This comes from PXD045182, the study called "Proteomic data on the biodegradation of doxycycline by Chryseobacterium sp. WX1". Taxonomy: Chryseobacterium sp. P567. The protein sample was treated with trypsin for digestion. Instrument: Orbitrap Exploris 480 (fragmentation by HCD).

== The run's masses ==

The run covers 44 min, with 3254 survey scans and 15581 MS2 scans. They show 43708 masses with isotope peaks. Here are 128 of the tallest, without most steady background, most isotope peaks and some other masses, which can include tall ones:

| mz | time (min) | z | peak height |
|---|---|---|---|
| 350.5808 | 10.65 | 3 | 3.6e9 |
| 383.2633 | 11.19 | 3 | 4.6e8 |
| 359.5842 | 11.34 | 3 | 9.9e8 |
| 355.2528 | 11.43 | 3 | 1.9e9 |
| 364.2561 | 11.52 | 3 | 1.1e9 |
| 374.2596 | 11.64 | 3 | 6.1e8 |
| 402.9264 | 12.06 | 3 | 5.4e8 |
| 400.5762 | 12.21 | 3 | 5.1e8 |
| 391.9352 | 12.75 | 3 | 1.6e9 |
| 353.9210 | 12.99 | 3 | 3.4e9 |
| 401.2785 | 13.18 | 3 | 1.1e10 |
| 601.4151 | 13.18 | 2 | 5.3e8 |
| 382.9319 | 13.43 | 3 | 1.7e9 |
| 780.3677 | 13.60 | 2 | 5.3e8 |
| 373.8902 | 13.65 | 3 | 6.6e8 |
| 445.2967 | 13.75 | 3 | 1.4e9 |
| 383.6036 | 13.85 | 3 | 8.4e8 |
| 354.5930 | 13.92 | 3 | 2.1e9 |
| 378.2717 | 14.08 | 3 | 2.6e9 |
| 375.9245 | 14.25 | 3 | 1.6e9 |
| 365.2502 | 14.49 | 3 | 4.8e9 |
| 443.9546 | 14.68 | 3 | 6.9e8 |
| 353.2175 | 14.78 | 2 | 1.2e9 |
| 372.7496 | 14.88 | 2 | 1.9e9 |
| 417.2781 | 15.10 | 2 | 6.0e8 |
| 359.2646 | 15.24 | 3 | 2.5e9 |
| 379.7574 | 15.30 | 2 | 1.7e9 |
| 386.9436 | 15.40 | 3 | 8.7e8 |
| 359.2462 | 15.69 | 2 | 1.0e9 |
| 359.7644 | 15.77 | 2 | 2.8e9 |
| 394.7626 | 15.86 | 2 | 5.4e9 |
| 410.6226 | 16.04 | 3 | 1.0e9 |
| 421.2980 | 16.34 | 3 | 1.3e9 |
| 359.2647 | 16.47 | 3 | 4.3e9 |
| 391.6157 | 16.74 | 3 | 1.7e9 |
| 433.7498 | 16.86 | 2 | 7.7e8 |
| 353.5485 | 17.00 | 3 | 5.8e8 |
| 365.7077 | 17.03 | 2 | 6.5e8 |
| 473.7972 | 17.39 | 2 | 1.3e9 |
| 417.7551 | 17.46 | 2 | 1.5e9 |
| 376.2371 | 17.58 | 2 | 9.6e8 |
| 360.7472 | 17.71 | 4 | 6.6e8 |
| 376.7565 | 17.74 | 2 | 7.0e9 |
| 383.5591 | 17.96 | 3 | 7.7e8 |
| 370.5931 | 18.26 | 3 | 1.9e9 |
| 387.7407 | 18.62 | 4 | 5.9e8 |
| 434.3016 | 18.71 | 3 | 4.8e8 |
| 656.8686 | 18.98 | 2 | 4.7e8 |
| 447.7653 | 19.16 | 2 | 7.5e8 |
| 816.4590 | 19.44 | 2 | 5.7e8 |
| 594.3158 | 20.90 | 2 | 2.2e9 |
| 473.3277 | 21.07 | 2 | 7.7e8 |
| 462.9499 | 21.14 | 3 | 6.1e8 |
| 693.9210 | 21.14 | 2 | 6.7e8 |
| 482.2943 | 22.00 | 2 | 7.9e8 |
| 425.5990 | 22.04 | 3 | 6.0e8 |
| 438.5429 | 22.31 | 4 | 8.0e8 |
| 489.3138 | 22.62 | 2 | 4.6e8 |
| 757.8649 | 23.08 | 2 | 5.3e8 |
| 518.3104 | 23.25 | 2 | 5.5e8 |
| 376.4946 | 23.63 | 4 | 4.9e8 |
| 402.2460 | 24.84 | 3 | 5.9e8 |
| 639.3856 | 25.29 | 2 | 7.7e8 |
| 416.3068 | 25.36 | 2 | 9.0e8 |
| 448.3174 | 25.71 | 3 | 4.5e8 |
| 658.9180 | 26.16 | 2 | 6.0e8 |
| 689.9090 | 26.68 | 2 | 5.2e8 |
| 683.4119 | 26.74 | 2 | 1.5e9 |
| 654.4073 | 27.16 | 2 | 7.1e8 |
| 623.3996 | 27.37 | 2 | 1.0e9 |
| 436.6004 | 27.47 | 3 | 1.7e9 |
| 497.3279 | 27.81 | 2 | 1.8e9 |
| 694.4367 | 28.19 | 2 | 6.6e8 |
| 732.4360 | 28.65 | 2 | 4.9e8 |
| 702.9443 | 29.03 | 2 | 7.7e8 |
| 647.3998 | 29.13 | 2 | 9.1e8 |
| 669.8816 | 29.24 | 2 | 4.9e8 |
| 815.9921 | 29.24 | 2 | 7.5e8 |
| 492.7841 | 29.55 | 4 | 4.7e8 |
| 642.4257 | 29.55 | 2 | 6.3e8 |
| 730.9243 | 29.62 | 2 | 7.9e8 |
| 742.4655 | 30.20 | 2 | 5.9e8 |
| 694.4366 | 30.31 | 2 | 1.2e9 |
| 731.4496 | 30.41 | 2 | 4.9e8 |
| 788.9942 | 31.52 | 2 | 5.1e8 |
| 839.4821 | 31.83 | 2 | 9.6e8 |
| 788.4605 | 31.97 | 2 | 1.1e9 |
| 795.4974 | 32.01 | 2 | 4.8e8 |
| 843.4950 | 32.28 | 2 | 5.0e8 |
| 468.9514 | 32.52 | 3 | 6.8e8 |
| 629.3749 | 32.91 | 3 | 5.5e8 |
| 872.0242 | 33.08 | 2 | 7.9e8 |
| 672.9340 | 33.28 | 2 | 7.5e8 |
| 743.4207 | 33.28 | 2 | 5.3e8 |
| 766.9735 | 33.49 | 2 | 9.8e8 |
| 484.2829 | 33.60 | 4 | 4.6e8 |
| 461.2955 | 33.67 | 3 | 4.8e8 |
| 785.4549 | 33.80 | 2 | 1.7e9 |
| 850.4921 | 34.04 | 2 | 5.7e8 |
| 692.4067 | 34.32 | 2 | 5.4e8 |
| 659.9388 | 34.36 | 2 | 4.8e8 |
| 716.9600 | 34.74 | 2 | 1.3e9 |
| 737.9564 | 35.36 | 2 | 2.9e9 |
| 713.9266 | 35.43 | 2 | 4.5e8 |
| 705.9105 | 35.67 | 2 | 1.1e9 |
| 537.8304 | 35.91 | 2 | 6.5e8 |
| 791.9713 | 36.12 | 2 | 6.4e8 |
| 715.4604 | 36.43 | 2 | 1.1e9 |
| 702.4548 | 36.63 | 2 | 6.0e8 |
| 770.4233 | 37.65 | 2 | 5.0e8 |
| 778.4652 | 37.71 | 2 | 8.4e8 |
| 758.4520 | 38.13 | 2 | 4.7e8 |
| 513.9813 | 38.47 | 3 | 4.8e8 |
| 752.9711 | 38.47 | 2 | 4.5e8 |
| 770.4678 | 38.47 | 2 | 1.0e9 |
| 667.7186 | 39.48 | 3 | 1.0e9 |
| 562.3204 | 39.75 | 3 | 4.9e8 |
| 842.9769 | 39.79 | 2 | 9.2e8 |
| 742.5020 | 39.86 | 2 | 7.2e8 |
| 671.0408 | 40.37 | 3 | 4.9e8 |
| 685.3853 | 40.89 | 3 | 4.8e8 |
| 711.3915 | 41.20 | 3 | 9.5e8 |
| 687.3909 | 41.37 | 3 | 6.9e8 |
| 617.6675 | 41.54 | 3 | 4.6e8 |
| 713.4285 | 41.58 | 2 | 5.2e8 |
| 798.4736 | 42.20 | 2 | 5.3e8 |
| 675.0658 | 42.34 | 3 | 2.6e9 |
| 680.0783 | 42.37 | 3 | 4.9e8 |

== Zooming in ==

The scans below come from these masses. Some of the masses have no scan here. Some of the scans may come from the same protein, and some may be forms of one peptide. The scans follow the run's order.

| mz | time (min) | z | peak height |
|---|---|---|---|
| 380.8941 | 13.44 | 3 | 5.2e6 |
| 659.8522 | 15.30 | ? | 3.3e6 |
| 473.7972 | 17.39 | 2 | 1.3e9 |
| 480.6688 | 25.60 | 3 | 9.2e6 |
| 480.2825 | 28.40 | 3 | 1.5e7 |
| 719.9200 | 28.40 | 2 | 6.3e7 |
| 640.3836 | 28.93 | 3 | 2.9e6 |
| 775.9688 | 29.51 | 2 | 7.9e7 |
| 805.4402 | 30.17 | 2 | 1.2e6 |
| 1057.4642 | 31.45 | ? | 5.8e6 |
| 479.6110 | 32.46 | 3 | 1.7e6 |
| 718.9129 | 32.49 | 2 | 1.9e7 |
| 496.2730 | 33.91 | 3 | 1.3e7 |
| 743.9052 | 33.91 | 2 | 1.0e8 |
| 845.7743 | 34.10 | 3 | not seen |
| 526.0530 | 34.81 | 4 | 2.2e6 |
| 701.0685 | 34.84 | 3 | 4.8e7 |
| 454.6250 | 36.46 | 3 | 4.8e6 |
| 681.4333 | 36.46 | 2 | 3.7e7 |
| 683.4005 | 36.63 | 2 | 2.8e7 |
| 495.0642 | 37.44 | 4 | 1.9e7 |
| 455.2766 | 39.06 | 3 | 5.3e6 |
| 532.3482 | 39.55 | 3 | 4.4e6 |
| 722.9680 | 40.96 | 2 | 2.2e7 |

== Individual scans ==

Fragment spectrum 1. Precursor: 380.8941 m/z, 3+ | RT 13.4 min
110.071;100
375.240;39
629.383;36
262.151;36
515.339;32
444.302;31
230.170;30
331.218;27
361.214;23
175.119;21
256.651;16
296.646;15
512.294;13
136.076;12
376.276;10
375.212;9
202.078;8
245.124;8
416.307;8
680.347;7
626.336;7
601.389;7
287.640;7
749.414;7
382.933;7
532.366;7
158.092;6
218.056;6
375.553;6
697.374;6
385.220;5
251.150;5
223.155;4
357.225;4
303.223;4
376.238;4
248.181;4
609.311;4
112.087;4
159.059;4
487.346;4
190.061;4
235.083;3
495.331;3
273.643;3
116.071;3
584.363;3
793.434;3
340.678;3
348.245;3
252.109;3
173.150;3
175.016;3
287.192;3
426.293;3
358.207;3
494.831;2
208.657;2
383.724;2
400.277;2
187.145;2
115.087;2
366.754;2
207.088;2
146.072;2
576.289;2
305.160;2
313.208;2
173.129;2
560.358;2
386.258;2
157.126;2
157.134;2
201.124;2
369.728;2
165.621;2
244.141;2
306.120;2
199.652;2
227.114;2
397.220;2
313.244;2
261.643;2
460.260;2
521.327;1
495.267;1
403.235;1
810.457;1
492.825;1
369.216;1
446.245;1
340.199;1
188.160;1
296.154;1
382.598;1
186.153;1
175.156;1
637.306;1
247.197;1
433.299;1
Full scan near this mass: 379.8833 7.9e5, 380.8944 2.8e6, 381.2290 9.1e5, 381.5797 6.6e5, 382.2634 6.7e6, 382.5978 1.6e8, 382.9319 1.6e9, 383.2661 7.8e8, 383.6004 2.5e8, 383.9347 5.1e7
Annotated peaks: [(110.071, "imm H"), (112.087, "imm R-NH3"), (158.092, "y(1)-NH3"), (173.129, "int. LS-CO"), (175.119, "y(1)"), (201.124, "int. LS"), (223.155, "int. HL-CO"), (230.170, "intact tag"), (244.141, "y(2)-H2O"), (245.124, "y(2)-NH3"), (251.150, "int. HL"), (252.109, "int. NH"), (256.651, "y(4)++"), (262.151, "y(2)"), (303.223, "a(1)"), (305.160, "y(5)-NH3++"), (331.218, "b(1)"), (340.678, "y(6)-NH3++"), (357.225, "y(3)-H2O"), (358.207, "y(3)-NH3"), (383.724, "b(5)++"), (397.220, "y(7)-NH3++"), (416.307, "a(2)"), (426.293, "b(2)-H2O"), (444.302, "b(2)"), (487.346, "a(3)"), (495.267, "y(4)-NH3"), (512.294, "y(4)"), (515.339, "b(3)"), (601.389, "a(4)"), (609.311, "y(5)-NH3"), (626.336, "y(5)"), (629.383, "b(4)"), (680.347, "y(6)-NH3"), (697.374, "y(6)"), (749.414, "b(5)-NH3"), (793.434, "y(7)-NH3"), (810.457, "y(7)")]
Matches:
- (tmt)-TIANHLSR	99%

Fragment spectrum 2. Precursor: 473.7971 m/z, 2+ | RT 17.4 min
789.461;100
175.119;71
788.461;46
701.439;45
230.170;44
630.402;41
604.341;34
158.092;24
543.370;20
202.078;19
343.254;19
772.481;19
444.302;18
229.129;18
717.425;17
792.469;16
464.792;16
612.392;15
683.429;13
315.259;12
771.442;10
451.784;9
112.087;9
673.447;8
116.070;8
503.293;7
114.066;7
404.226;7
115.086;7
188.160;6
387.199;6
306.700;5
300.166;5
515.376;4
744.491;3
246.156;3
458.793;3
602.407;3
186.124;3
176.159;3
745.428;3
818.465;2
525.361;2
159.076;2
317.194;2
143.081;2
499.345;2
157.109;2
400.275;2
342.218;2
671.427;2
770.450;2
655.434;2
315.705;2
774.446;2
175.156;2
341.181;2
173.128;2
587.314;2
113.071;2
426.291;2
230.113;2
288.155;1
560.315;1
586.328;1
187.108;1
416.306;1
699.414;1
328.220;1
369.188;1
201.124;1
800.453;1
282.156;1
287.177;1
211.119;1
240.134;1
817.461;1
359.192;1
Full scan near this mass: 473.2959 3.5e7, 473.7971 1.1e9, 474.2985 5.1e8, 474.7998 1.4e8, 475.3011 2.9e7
Annotated peaks: [(112.087, "imm R-NH3"), (115.086, "int. AA-CO"), (143.081, "int. AA"), (157.109, "y(1)-H2O"), (158.092, "y(1)-NH3"), (159.076, "int. SA"), (173.128, "int. TV-CO"), (175.119, "y(1)"), (187.108, "int. VS"), (201.124, "int. TV"), (229.129, "y(2)-NH3"), (230.113, "int. SAA"), (230.170, "intact tag"), (246.156, "y(2)"), (288.155, "int. TVS"), (300.166, "y(3)-NH3"), (315.259, "a(1)"), (317.194, "y(3)"), (343.254, "b(1)"), (359.192, "int. TVSA"), (387.199, "y(4)-NH3"), (404.226, "y(4)"), (416.306, "a(2)"), (426.291, "b(2)-H2O"), (444.302, "b(2)"), (464.792, "precursor-H2O++"), (503.293, "y(5)"), (515.376, "a(3)"), (525.361, "b(3)-H2O"), (543.370, "b(3)"), (586.328, "y(6)-H2O"), (587.314, "y(6)-NH3"), (602.407, "a(4)"), (604.341, "y(6)"), (612.392, "b(4)-H2O"), (630.402, "b(4)"), (673.447, "a(5)"), (683.429, "b(5)-H2O"), (701.439, "b(5)"), (772.481, "b(6)")]
Matches:
- (tmt)-LTVSAAR	95%

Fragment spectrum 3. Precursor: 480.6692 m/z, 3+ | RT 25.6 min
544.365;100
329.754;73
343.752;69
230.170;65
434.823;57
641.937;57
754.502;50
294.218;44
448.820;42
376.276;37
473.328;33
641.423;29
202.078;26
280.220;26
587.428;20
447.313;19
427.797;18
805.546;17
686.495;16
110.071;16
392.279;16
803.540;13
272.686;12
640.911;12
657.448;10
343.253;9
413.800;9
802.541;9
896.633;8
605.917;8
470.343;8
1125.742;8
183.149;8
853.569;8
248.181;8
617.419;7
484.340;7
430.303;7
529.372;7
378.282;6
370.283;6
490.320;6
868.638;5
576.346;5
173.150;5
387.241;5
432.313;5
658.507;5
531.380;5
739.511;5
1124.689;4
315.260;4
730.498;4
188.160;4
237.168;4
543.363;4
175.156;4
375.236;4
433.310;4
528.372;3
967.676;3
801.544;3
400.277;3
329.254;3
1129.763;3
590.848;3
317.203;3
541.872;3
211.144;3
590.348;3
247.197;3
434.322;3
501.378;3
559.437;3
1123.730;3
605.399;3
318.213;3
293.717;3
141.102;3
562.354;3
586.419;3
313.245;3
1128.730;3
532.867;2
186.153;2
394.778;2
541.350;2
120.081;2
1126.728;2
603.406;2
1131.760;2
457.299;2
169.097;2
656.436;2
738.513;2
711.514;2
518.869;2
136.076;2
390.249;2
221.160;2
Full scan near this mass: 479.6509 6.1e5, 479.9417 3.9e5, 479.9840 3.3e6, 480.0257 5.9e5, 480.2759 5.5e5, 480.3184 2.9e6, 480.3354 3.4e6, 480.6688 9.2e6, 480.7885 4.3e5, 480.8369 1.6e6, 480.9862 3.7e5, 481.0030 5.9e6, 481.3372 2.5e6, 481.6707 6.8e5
Annotated peaks: [(230.170, "intact tag"), (237.168, "y(2)++"), (272.686, "y(3)++"), (315.260, "a(1)"), (343.253, "b(1)"), (376.276, "y(1)"), (448.820, "b(4)++"), (473.328, "y(2)"), (484.340, "b(5)++"), (532.867, "b(6)++"), (544.365, "y(3)"), (868.638, "a(4)"), (896.633, "b(4)"), (967.676, "b(5)")]
Matches:
- (tmt)-IK(tmt)PVAPK(tmt)	70%

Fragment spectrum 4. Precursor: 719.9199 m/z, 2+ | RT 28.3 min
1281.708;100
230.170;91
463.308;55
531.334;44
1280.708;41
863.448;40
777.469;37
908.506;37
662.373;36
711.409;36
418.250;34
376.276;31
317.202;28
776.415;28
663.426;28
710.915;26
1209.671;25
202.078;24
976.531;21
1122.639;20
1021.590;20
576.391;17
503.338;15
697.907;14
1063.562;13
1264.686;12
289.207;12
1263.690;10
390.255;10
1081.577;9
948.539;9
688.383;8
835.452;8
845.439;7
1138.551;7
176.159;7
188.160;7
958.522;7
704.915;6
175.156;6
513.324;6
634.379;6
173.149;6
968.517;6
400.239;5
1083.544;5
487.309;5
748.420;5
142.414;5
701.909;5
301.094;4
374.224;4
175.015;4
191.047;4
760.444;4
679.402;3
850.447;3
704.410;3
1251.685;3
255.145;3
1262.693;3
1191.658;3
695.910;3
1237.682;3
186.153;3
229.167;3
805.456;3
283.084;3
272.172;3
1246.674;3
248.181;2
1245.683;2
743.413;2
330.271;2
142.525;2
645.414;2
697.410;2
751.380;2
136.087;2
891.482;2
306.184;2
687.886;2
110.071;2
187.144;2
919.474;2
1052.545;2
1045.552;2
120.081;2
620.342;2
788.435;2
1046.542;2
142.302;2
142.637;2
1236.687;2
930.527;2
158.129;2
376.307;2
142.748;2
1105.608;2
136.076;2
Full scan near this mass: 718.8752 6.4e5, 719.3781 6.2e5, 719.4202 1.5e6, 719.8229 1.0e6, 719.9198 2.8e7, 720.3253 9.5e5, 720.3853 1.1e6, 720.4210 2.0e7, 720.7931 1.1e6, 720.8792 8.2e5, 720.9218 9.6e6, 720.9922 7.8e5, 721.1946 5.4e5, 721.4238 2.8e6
Annotated peaks: [(230.170, "intact tag"), (289.207, "a(1)"), (317.202, "b(1)"), (376.276, "y(1)"), (390.255, "a(2)"), (400.239, "b(2)-H2O"), (418.250, "b(2)"), (463.308, "y(2)"), (503.338, "a(3)"), (513.324, "b(3)-H2O"), (531.334, "b(3)"), (576.391, "y(3)"), (634.379, "a(4)"), (645.414, "y(4)-H2O"), (662.373, "b(4)"), (663.426, "y(4)"), (710.915, "precursor-H2O++"), (711.409, "precursor-NH3++"), (748.420, "a(5)"), (760.444, "y(5)-NH3"), (776.415, "b(5)"), (777.469, "y(5)"), (835.452, "a(6)"), (845.439, "b(6)-H2O"), (863.448, "b(6)"), (891.482, "y(6)-NH3"), (908.506, "y(6)"), (948.539, "a(7)"), (958.522, "b(7)-H2O"), (976.531, "b(7)"), (1021.590, "y(7)"), (1045.552, "b(8)-H2O"), (1046.542, "b(8)-NH3"), (1063.562, "b(8)"), (1105.608, "y(8)-NH3"), (1122.639, "y(8)")]
Matches:
- (tmt)-STLMNSISK(tmt)	99%

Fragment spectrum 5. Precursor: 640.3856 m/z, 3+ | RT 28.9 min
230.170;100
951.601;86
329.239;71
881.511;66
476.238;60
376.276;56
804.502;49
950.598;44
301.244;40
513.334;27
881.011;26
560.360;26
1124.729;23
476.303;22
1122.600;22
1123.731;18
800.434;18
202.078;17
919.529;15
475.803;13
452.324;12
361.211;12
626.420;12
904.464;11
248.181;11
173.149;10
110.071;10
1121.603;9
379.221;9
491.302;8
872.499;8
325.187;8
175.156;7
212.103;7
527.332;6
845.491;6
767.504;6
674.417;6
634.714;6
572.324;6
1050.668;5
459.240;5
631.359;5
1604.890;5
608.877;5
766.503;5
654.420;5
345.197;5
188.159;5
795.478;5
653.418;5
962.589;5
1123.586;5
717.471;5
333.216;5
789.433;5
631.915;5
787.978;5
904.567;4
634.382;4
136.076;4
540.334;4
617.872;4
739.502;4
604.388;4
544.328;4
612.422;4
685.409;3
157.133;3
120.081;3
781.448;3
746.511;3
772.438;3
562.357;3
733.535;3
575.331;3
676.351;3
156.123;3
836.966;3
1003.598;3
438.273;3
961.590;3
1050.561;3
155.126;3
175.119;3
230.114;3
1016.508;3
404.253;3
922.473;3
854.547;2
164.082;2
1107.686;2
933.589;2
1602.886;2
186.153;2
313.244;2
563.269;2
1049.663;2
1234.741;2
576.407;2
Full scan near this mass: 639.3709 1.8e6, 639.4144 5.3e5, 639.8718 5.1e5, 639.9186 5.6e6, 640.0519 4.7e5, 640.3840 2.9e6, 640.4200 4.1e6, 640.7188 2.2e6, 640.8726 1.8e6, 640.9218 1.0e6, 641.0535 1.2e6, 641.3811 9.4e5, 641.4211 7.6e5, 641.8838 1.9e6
Annotated peaks: [(230.170, "intact tag"), (345.197, "b(1)"), (376.276, "y(1)"), (452.324, "y(4)++"), (459.240, "b(2)"), (544.328, "a(3)"), (560.360, "y(6)++"), (572.324, "b(3)"), (617.872, "y(7)++"), (634.382, "precursor-H2O+++"), (634.714, "precursor-NH3+++"), (674.417, "y(8)++"), (685.409, "b(4)"), (733.535, "y(2)"), (772.438, "b(10)++"), (787.978, "y(10)++"), (800.434, "b(5)"), (1016.508, "b(7)"), (1234.741, "y(7)")]
Matches:
- (tmt)-DNILDSEGIK(tmt)K(tmt)	90%

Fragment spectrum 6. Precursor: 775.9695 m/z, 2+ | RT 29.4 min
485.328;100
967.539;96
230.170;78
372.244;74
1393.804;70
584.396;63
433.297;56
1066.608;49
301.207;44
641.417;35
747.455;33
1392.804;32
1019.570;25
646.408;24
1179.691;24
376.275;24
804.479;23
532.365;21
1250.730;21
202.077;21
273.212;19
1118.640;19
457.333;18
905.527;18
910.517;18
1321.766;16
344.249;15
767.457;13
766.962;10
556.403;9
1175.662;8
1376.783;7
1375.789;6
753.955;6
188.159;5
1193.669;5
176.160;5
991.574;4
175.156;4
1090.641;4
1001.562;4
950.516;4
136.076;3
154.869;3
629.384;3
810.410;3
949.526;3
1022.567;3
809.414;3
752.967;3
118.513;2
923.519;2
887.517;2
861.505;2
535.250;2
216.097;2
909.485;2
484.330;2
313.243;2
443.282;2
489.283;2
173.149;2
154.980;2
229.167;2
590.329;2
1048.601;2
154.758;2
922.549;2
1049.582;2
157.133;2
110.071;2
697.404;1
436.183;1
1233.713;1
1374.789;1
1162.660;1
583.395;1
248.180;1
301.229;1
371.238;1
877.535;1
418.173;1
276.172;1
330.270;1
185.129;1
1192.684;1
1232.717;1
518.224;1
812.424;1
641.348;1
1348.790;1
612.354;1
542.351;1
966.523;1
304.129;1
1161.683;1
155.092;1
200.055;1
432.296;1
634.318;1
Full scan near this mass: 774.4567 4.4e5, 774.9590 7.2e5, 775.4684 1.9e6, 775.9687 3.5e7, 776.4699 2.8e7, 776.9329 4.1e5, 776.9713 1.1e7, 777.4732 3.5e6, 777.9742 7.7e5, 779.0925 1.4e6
Annotated peaks: [(136.076, "imm Y"), (157.133, "int. AL-CO"), (185.129, "int. AL"), (216.097, "int. TN"), (230.170, "intact tag"), (273.212, "a(1)"), (301.207, "b(1)"), (344.249, "a(2)"), (372.244, "b(2)"), (376.275, "y(1)"), (433.297, "y(2)"), (436.183, "int. GYTN"), (457.333, "a(3)"), (485.328, "b(3)"), (532.365, "y(3)"), (556.403, "a(4)"), (584.396, "b(4)"), (629.384, "y(4)-NH3"), (641.417, "b(5)"), (646.408, "y(4)"), (747.455, "y(5)"), (766.962, "precursor-H2O++"), (767.457, "precursor-NH3++"), (804.479, "b(6)"), (877.535, "a(7)"), (887.517, "b(7)-H2O"), (905.527, "b(7)"), (910.517, "y(6)"), (949.526, "y(7)-H2O"), (950.516, "y(7)-NH3"), (967.539, "y(7)"), (991.574, "a(8)"), (1001.562, "b(8)-H2O"), (1019.570, "b(8)"), (1048.601, "y(8)-H2O"), (1049.582, "y(8)-NH3"), (1066.608, "y(8)"), (1090.641, "a(9)"), (1118.640, "b(9)"), (1161.683, "y(9)-H2O"), (1162.660, "y(9)-NH3"), (1175.662, "b(10)"), (1179.691, "y(9)"), (1232.717, "y(10)-H2O"), (1233.713, "y(10)-NH3"), (1250.730, "y(10)")]
Matches:
- (tmt)-AALVGYTNVGK(tmt)	99%

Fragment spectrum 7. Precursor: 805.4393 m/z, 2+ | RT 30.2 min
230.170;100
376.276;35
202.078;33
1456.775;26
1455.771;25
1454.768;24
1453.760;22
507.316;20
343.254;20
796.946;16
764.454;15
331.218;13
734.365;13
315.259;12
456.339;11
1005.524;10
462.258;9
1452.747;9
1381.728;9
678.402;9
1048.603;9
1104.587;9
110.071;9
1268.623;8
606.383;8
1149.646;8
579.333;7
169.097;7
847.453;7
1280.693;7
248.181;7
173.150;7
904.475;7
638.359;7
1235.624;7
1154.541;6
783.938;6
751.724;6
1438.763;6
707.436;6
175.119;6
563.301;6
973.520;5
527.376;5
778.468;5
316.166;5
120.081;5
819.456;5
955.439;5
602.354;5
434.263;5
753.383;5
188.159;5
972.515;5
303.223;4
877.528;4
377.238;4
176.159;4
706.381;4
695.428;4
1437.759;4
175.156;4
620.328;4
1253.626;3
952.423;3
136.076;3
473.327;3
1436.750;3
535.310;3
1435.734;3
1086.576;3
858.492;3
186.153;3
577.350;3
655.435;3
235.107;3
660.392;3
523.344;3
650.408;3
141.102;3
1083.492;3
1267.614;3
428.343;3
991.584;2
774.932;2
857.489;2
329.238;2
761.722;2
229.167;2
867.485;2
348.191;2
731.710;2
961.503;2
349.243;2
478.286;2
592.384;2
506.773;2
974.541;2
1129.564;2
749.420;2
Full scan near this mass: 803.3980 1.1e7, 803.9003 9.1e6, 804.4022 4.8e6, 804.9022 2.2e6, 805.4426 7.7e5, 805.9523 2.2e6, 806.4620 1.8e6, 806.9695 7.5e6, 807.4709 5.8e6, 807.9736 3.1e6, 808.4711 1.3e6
Annotated peaks: [(230.170, "intact tag"), (315.259, "a(1)"), (343.254, "b(1)"), (376.276, "y(1)"), (428.343, "a(2)"), (456.339, "b(2)"), (507.316, "y(2)"), (527.376, "b(3)"), (638.359, "y(3)"), (655.435, "b(4)"), (753.383, "y(4)"), (857.489, "b(6)"), (955.439, "y(6)"), (972.515, "b(7)"), (973.520, "b(7) M+1"), (1083.492, "y(7)"), (1154.541, "y(8)"), (1267.614, "y(9)")]
Matches:
- (tmt)-IIAQSDDMMK(tmt)	99%

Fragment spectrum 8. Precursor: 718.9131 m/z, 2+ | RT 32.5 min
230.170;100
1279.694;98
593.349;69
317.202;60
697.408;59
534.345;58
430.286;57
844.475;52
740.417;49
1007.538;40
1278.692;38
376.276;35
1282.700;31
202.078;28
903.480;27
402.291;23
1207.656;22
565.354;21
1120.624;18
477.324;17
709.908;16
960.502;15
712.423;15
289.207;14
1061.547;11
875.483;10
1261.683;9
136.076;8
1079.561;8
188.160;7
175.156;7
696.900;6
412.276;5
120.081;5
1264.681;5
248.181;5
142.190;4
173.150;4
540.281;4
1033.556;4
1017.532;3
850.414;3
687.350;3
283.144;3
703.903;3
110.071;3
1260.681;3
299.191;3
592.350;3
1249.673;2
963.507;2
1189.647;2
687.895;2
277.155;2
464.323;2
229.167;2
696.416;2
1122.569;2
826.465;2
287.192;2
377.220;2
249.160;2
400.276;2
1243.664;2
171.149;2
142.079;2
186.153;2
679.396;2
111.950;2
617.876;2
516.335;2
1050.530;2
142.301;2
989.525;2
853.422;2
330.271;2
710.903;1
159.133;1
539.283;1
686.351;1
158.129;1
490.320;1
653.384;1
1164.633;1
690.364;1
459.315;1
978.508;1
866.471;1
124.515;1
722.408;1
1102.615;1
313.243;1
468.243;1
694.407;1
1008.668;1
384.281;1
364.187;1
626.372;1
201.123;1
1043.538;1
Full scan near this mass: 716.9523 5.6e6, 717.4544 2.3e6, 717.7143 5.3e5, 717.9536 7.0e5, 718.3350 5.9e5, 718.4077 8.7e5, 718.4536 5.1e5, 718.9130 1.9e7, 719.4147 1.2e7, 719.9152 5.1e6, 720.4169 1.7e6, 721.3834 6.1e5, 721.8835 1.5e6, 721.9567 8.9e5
Annotated peaks: [(120.081, "imm F"), (136.076, "imm Y"), (230.170, "intact tag"), (249.160, "int. LY-CO"), (277.155, "int. LY"), (289.207, "a(1)"), (317.202, "b(1)"), (376.276, "y(1)"), (402.291, "a(2)"), (412.276, "b(2)-H2O"), (430.286, "b(2)"), (459.315, "y(2)-H2O"), (477.324, "y(2)"), (516.335, "y(3)-H2O"), (534.345, "y(3)"), (565.354, "a(3)"), (593.349, "b(3)"), (679.396, "y(4)-H2O"), (697.408, "y(4)"), (709.908, "precursor-H2O++"), (712.423, "a(4)"), (722.408, "b(4)-H2O"), (740.417, "b(4)"), (826.465, "y(5)-H2O"), (844.475, "y(5)"), (875.483, "a(5)"), (903.480, "b(5)"), (960.502, "b(6)"), (989.525, "y(6)-H2O"), (1007.538, "y(6)"), (1033.556, "a(7)"), (1043.538, "b(7)-H2O"), (1061.547, "b(7)"), (1102.615, "y(7)-H2O"), (1120.624, "y(7)")]
Matches:
- (tmt)-SLYFYGTK(tmt)	99%

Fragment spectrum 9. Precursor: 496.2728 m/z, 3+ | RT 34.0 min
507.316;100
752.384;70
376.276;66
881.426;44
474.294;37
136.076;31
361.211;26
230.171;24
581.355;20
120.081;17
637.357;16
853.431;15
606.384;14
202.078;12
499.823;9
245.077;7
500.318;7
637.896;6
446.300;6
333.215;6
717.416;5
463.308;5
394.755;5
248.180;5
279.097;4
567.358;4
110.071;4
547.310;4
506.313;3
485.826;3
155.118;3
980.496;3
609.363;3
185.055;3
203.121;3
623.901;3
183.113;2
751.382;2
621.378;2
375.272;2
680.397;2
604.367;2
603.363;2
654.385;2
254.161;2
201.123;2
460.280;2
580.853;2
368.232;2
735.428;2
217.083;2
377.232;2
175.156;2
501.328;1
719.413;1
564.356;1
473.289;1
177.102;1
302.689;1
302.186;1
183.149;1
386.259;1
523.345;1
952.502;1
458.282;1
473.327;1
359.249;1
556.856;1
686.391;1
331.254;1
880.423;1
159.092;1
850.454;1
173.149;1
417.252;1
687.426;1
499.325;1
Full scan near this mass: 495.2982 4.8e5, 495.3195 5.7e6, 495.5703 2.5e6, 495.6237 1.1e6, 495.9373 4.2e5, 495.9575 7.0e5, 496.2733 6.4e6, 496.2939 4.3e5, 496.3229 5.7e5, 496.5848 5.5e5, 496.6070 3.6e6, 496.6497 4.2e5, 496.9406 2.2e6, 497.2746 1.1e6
Annotated peaks: [(136.076, "imm Y"), (217.083, "int. DE-CO"), (230.171, "intact tag"), (245.077, "int. DE"), (254.161, "y(2)++"), (279.097, "int. YD"), (333.215, "a(1)"), (359.249, "y(1)-NH3"), (361.211, "b(1)"), (376.276, "y(1)"), (446.300, "a(2)"), (474.294, "b(2)"), (507.316, "y(2)"), (606.384, "y(3)"), (609.363, "a(3)"), (637.357, "b(3)"), (717.416, "y(4)-H2O"), (735.428, "y(4)"), (752.384, "b(4)"), (850.454, "y(5)"), (853.431, "a(5)"), (881.426, "b(5)"), (952.502, "a(6)"), (980.496, "b(6)")]
Matches:
- (tmt)-MIYDEVMK(tmt)	99%

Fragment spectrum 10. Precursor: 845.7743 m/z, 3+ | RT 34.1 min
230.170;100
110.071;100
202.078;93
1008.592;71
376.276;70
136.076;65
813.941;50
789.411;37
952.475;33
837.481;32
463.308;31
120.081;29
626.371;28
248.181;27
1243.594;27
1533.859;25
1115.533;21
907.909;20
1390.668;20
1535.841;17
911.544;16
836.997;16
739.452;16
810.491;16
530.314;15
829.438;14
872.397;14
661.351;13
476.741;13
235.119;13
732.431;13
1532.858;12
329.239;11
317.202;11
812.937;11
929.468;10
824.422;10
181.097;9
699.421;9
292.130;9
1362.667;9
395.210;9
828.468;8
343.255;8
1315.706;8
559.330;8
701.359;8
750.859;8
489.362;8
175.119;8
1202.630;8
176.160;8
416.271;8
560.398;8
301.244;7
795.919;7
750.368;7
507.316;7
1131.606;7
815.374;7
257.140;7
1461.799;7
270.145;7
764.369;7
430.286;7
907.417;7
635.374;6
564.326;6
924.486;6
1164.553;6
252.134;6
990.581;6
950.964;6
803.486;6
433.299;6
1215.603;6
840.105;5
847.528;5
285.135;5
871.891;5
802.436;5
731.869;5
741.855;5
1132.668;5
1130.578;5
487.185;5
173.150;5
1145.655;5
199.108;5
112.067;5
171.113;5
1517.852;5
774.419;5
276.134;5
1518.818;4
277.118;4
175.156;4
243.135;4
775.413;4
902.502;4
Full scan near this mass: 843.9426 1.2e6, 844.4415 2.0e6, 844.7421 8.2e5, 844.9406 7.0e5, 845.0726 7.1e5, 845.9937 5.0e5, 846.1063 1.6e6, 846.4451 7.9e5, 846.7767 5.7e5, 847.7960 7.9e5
Annotated peaks: [(110.071, "imm H"), (120.081, "imm F"), (136.076, "imm Y"), (171.113, "int. PT-CO"), (181.097, "int. PT-H2O"), (199.108, "int. PT"), (230.170, "intact tag"), (235.119, "int. HP"), (252.134, "int. PTA-H2O"), (257.140, "int. FH-CO"), (270.145, "int. PTA"), (276.134, "int. QF"), (285.135, "int. FH"), (292.130, "int. QY"), (301.244, "a(1)"), (329.239, "b(1)"), (376.276, "y(1)"), (416.271, "b(2)"), (463.308, "y(2)"), (530.314, "b(3)"), (564.326, "y(8)-H2O++"), (626.371, "y(3)"), (661.351, "b(4)"), (739.452, "y(4)"), (764.369, "b(10)++"), (789.411, "b(5)"), (810.491, "y(5)"), (840.105, "precursor-NH3+++"), (911.544, "y(6)"), (924.486, "a(6)"), (929.468, "y(13)-NH3++"), (952.475, "b(6)"), (990.581, "y(7)-H2O"), (1008.592, "y(7)"), (1115.533, "b(7)"), (1145.655, "y(8)"), (1215.603, "a(8)"), (1243.594, "b(8)"), (1362.667, "a(9)"), (1390.668, "b(9)")]
Matches:
- (tmt)-VSNMQYYQFHPTALYSK(tmt)	99%

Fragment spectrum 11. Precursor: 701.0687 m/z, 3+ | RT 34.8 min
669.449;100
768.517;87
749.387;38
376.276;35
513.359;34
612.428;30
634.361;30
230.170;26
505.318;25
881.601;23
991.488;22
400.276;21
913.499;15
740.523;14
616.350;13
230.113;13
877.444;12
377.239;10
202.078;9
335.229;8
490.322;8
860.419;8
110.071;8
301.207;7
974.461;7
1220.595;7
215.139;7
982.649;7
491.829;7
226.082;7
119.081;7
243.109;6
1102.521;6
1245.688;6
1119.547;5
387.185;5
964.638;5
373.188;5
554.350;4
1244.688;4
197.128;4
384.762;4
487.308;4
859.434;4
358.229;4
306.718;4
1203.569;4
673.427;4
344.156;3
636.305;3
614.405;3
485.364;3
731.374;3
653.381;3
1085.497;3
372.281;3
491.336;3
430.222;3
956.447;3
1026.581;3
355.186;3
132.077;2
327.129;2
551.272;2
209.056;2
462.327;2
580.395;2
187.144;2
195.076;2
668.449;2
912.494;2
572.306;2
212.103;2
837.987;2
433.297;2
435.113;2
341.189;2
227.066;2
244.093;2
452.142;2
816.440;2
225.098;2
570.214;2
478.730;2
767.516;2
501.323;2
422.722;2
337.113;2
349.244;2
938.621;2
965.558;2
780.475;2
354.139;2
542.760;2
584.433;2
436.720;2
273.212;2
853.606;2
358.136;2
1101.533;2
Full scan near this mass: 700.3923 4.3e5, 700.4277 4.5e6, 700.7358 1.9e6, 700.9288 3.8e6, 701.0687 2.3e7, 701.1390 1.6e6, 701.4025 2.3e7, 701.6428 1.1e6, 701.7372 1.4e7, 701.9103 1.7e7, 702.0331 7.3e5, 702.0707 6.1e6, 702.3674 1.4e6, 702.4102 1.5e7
Annotated peaks: [(187.144, "int. IT-CO"), (197.128, "int. IT-H2O"), (212.103, "int. TQ-H2O"), (215.139, "int. IT"), (230.113, "int. TQ"), (230.170, "intact tag"), (243.109, "int. QN"), (244.093, "int. QD"), (273.212, "a(1)"), (301.207, "b(1)"), (344.156, "int. TQN"), (358.136, "int. NQD"), (372.281, "a(2)"), (376.276, "y(1)"), (400.276, "b(2)"), (430.222, "y(5)-H2O++"), (485.364, "a(3)"), (487.308, "y(2)-H2O"), (505.318, "y(2)"), (513.359, "b(3)"), (551.272, "y(7)-H2O++"), (584.433, "a(4)"), (612.428, "b(4)"), (616.350, "y(3)-H2O"), (634.361, "y(3)"), (669.449, "b(5)"), (731.374, "y(4)-H2O"), (740.523, "a(6)"), (749.387, "y(4)"), (768.517, "b(6)"), (853.606, "a(7)"), (859.434, "y(5)-H2O"), (860.419, "y(5)-NH3"), (877.444, "y(5)"), (881.601, "b(7)"), (964.638, "b(8)-H2O"), (974.461, "y(6)-NH3"), (982.649, "b(8)"), (991.488, "y(6)"), (1101.533, "y(7)-H2O"), (1102.521, "y(7)-NH3"), (1119.547, "y(7)"), (1203.569, "y(8)-NH3"), (1220.595, "y(8)")]
Matches:
- (tmt)-AVLVGVITQNQDEEK(tmt)	99%

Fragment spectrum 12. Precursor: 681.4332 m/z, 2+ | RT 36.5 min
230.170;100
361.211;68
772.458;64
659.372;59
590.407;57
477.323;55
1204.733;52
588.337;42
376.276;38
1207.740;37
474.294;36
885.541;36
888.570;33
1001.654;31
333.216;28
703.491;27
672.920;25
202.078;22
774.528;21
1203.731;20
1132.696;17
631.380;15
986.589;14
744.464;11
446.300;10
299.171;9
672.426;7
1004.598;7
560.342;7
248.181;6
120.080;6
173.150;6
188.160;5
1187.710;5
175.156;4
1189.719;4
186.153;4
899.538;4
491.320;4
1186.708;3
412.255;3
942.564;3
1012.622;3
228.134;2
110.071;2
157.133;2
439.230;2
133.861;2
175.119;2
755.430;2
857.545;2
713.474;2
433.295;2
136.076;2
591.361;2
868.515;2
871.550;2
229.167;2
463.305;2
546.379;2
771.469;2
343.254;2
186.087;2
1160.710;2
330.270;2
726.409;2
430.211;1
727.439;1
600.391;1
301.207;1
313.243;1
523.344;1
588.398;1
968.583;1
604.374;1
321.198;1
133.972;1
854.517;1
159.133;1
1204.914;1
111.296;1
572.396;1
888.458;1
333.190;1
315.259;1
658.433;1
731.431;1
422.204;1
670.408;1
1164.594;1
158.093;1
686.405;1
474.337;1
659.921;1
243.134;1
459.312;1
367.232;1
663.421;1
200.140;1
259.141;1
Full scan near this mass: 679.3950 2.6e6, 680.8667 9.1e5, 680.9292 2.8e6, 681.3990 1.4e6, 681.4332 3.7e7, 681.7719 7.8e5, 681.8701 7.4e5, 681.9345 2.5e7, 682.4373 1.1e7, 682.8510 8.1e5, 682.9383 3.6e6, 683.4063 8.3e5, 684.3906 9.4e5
Annotated peaks: [(158.093, "int. NA-CO"), (186.087, "int. NA"), (200.140, "int. LN-CO"), (228.134, "int. LN"), (230.170, "intact tag"), (299.171, "int. LNA"), (333.216, "a(1)"), (361.211, "b(1)"), (376.276, "y(1)"), (412.255, "int. LNAI"), (446.300, "a(2)"), (459.312, "y(2)-H2O"), (474.294, "b(2)"), (477.323, "y(2)"), (560.342, "a(3)"), (572.396, "y(3)-H2O"), (588.337, "b(3)"), (590.407, "y(3)"), (631.380, "a(4)"), (659.372, "b(4)"), (672.426, "precursor-H2O++"), (672.920, "precursor-NH3++"), (703.491, "y(4)"), (744.464, "a(5)"), (755.430, "b(5)-NH3"), (772.458, "b(5)"), (774.528, "y(5)"), (857.545, "a(6)"), (868.515, "b(6)-NH3"), (871.550, "y(6)-NH3"), (885.541, "b(6)"), (888.570, "y(6)"), (968.583, "b(7)-H2O"), (986.589, "b(7)"), (1001.654, "y(7)")]
Matches:
- (tmt)-MLNAIITK(tmt)	99%

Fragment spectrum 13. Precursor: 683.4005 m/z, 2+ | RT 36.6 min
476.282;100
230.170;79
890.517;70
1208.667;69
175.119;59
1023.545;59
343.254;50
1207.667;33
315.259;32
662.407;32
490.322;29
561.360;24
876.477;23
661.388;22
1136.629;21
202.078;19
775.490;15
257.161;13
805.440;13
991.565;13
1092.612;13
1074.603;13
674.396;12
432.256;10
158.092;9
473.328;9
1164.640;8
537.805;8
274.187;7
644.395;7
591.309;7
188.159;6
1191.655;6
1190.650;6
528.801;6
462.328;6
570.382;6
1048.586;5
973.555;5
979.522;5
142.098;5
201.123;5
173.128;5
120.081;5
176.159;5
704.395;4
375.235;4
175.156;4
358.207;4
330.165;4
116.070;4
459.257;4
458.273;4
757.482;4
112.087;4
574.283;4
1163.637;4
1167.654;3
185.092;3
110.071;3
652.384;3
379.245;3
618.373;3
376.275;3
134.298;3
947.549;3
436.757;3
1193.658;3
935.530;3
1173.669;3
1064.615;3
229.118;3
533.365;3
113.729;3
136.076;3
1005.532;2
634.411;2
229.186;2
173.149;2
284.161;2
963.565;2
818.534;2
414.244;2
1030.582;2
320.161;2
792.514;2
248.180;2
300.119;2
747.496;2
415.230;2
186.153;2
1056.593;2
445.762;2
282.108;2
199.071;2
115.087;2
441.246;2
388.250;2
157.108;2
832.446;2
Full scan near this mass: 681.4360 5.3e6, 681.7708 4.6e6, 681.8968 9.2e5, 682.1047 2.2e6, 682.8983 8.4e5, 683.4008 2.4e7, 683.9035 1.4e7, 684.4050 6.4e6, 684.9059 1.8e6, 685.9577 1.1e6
Annotated peaks: [(112.087, "imm R-NH3"), (120.081, "imm F"), (157.108, "y(1)-H2O"), (158.092, "y(1)-NH3"), (173.128, "int. TV-CO"), (175.119, "y(1)"), (201.123, "int. TV"), (229.118, "int. LD"), (230.170, "intact tag"), (257.161, "y(2)-NH3"), (274.187, "y(2)"), (315.259, "a(1)"), (320.161, "int. FAT"), (330.165, "int. TLD"), (343.254, "b(1)"), (358.207, "y(3)-NH3"), (375.235, "y(3)"), (458.273, "y(4)-H2O"), (459.257, "y(4)-NH3"), (462.328, "a(2)"), (476.282, "y(4)"), (490.322, "b(2)"), (533.365, "a(3)"), (561.360, "b(3)"), (574.283, "y(5)-NH3"), (591.309, "y(5)"), (634.411, "a(4)"), (644.395, "b(4)-H2O"), (662.407, "b(4)"), (674.396, "precursor-H2O++"), (704.395, "y(6)"), (747.496, "a(5)"), (757.482, "b(5)-H2O"), (775.490, "b(5)"), (805.440, "y(7)"), (876.477, "y(8)"), (890.517, "b(6)"), (963.565, "a(7)"), (973.555, "b(7)-H2O"), (991.565, "b(7)"), (1005.532, "y(9)-H2O"), (1023.545, "y(9)"), (1064.615, "a(8)"), (1074.603, "b(8)-H2O"), (1092.612, "b(8)"), (1173.669, "b(9)-H2O")]
Matches:
- (tmt)-LFATLDTTVR	99%

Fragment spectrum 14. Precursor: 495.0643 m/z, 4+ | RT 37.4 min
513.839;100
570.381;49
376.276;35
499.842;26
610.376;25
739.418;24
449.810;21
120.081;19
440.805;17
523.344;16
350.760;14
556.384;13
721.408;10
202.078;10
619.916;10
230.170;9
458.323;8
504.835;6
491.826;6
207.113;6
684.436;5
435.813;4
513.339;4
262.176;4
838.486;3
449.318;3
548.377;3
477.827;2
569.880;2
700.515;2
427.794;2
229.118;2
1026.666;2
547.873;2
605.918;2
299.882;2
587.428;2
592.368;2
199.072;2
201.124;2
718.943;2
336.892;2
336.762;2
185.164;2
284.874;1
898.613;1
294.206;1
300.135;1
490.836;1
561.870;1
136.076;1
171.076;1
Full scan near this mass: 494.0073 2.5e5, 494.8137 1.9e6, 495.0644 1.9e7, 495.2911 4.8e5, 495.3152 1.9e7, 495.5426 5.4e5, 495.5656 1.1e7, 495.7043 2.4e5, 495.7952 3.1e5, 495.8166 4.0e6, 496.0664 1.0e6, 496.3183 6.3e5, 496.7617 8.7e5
Annotated peaks: [(120.081, "imm F"), (201.124, "int. VE-CO"), (229.118, "int. VE"), (230.170, "intact tag"), (262.176, "y(2)++"), (350.760, "b(2)++"), (376.276, "y(1)"), (440.805, "b(4)-H2O++"), (449.810, "b(4)++"), (504.835, "b(5)-H2O++"), (513.839, "b(5)++"), (523.344, "y(2)"), (561.870, "b(6)-NH3++"), (570.381, "b(6)++"), (587.428, "b(1)"), (592.368, "y(3)-H2O"), (610.376, "y(3)"), (619.916, "b(7)++"), (684.436, "b(8)++"), (700.515, "b(2)"), (718.943, "b(9)-H2O++"), (721.408, "y(4)-H2O"), (739.418, "y(4)"), (838.486, "y(5)"), (898.613, "b(4)"), (1026.666, "b(5)")]
Matches:
- (tmt)-K(tmt)LPTQLVESFK(tmt)	99%

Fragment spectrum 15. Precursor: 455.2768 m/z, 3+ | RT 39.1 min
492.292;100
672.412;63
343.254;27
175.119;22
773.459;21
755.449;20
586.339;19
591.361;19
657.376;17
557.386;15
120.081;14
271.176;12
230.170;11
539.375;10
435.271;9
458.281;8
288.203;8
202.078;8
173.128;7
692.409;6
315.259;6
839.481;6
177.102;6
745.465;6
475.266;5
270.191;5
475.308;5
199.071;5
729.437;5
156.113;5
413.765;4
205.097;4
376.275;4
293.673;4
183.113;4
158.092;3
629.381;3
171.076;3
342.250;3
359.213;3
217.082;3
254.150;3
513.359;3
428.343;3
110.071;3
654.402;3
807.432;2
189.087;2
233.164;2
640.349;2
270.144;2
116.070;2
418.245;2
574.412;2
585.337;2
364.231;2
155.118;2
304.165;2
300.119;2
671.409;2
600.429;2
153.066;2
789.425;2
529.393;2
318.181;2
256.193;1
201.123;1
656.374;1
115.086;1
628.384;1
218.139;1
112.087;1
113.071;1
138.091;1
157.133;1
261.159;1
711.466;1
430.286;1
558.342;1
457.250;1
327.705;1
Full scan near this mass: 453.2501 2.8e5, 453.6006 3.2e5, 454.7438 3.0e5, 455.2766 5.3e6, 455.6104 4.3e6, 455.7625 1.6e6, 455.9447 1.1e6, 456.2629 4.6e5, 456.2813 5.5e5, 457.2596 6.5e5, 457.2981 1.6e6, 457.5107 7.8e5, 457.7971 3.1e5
Annotated peaks: [(112.087, "imm R-NH3"), (120.081, "imm F"), (158.092, "y(1)-NH3"), (173.128, "int. TV-CO"), (175.119, "y(1)"), (177.102, "int. GF-CO"), (183.113, "int. TV-H2O"), (189.087, "int. TD-CO"), (199.071, "int. TD-H2O"), (201.123, "int. TV"), (205.097, "int. GF"), (217.082, "int. TD"), (218.139, "y(3)++"), (230.170, "intact tag"), (233.164, "int. FI-CO"), (261.159, "int. FI"), (270.191, "y(2)-H2O"), (271.176, "y(2)-NH3"), (288.203, "y(2)"), (304.165, "int. VGF"), (315.259, "a(1)"), (318.181, "int. GFI"), (343.254, "b(1)"), (418.245, "y(3)-NH3"), (428.343, "a(2)"), (435.271, "y(3)"), (475.266, "y(4)-NH3"), (492.292, "y(4)"), (529.393, "a(3)"), (539.375, "b(3)-H2O"), (557.386, "b(3)"), (591.361, "y(5)"), (654.402, "b(4)-H2O"), (672.412, "b(4)"), (692.409, "y(6)"), (745.465, "a(5)"), (755.449, "b(5)-H2O"), (773.459, "b(5)"), (789.425, "y(7)-H2O"), (807.432, "y(7)")]
Matches:
- (tmt)-LLTDTVGFIR	99%

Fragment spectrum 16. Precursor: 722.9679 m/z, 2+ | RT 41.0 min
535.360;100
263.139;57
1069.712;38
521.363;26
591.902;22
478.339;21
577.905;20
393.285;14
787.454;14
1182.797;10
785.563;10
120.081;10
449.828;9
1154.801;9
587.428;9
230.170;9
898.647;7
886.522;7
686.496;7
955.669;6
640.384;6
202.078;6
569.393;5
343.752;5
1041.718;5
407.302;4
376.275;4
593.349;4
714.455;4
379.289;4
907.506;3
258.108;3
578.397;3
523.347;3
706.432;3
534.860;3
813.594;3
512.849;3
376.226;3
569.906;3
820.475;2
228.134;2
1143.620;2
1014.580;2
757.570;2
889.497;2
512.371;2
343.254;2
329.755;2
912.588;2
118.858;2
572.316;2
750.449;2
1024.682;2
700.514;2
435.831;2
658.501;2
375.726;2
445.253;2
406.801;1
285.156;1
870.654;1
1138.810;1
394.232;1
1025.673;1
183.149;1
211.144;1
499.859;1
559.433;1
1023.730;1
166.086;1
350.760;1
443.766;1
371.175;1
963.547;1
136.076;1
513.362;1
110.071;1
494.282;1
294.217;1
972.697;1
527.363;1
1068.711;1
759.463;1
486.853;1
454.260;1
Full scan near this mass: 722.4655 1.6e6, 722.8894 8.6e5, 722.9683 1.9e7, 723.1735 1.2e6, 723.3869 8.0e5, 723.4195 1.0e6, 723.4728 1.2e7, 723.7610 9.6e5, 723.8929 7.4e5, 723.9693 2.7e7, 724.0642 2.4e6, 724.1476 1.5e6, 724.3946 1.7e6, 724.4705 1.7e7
Annotated peaks: [(120.081, "imm F"), (166.086, "y(1)"), (183.149, "int. LP-CO"), (211.144, "int. LP"), (228.134, "int. NL"), (230.170, "intact tag"), (263.139, "y(2)"), (285.156, "int. IGN"), (376.226, "y(3)"), (449.828, "b(4)++"), (478.339, "b(5)++"), (535.360, "b(6)++"), (559.433, "a(1)"), (587.428, "b(1)"), (591.902, "b(7)++"), (658.501, "a(2)"), (686.496, "b(2)"), (714.455, "precursor-NH3++"), (757.570, "a(3)"), (785.563, "b(3)"), (870.654, "a(4)"), (898.647, "b(4)"), (955.669, "b(5)"), (1041.718, "a(6)"), (1069.712, "b(6)"), (1154.801, "a(7)"), (1182.797, "b(7)")]
Matches:
- (tmt)-K(tmt)VVIGNLPF	99%

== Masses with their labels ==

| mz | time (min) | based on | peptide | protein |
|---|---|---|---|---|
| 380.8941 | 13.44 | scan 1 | (tmt)-TIANHLSR | Glycosyltransferase (A0A411DQD9) |
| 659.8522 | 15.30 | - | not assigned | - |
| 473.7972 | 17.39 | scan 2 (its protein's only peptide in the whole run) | (tmt)-LTVSAAR | rpmH (rests on one peptide) |
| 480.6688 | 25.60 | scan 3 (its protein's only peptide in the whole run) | (tmt)-IK(tmt)PVAPK(tmt) (uncertain) | Pyridoxamine 5'-phosphate oxidase (A0A411DJ08), if the peptide is right (rests on one peptide) |
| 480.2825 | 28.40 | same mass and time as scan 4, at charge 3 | (tmt)-STLMNSISK(tmt) | hflX |
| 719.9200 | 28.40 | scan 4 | (tmt)-STLMNSISK(tmt) | hflX |
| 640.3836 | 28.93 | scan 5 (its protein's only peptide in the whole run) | (tmt)-DNILDSEGIK(tmt)K(tmt) | Band 7 family protein (A0A0N0IVG0) (rests on one peptide) |
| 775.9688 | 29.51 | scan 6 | (tmt)-AALVGYTNVGK(tmt) | hflX |
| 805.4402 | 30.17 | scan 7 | (tmt)-IIAQSDDMMK(tmt) | Glycosyltransferase (A0A411DQD9) |
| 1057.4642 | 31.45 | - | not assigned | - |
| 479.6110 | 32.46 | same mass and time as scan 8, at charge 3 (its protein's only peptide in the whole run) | (tmt)-SLYFYGTK(tmt) | Ferric uptake regulation protein (A0A4U8VKR4) (rests on one peptide) |
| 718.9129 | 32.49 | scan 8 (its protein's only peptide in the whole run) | (tmt)-SLYFYGTK(tmt) | Ferric uptake regulation protein (A0A4U8VKR4) (rests on one peptide) |
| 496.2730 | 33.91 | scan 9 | (tmt)-MIYDEVMK(tmt) | hflX |
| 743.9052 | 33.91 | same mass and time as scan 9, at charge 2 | (tmt)-MIYDEVMK(tmt) | hflX |
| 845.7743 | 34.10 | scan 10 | (tmt)-VSNMQYYQFHPTALYSK(tmt) | nadB |
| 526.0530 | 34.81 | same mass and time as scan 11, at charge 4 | (tmt)-AVLVGVITQNQDEEK(tmt) | hflX |
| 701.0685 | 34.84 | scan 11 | (tmt)-AVLVGVITQNQDEEK(tmt) | hflX |
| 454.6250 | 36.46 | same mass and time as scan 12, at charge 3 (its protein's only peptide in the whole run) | (tmt)-MLNAIITK(tmt) | Four helix bundle protein (A0A411DNC5) (rests on one peptide) |
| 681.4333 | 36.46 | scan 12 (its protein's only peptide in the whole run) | (tmt)-MLNAIITK(tmt) | Four helix bundle protein (A0A411DNC5) (rests on one peptide) |
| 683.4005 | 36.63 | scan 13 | (tmt)-LFATLDTTVR | hflX |
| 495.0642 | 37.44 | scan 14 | (tmt)-K(tmt)LPTQLVESFK(tmt) | hflX |
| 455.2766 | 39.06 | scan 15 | (tmt)-LLTDTVGFIR | hflX |
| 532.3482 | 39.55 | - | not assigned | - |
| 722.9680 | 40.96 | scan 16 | (tmt)-K(tmt)VVIGNLPF | hflX |

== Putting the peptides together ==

- Scans 1 and 7: 2 peptides of Glycosyltransferase (EU348_15770, A0A411DQD9, Chryseobacterium indologenes). These scans cover residues 24-31 and 137-146 of its 360 residues.
- Scans 4, 6, 9, 11, 13, 14, 15 and 16: 8 peptides of GTPase HflX (hflX, A0AAD0YY08, Chryseobacterium indologenes). These scans cover residues 12-26, 202-221, 230-269 and 375-382 of its 407 residues.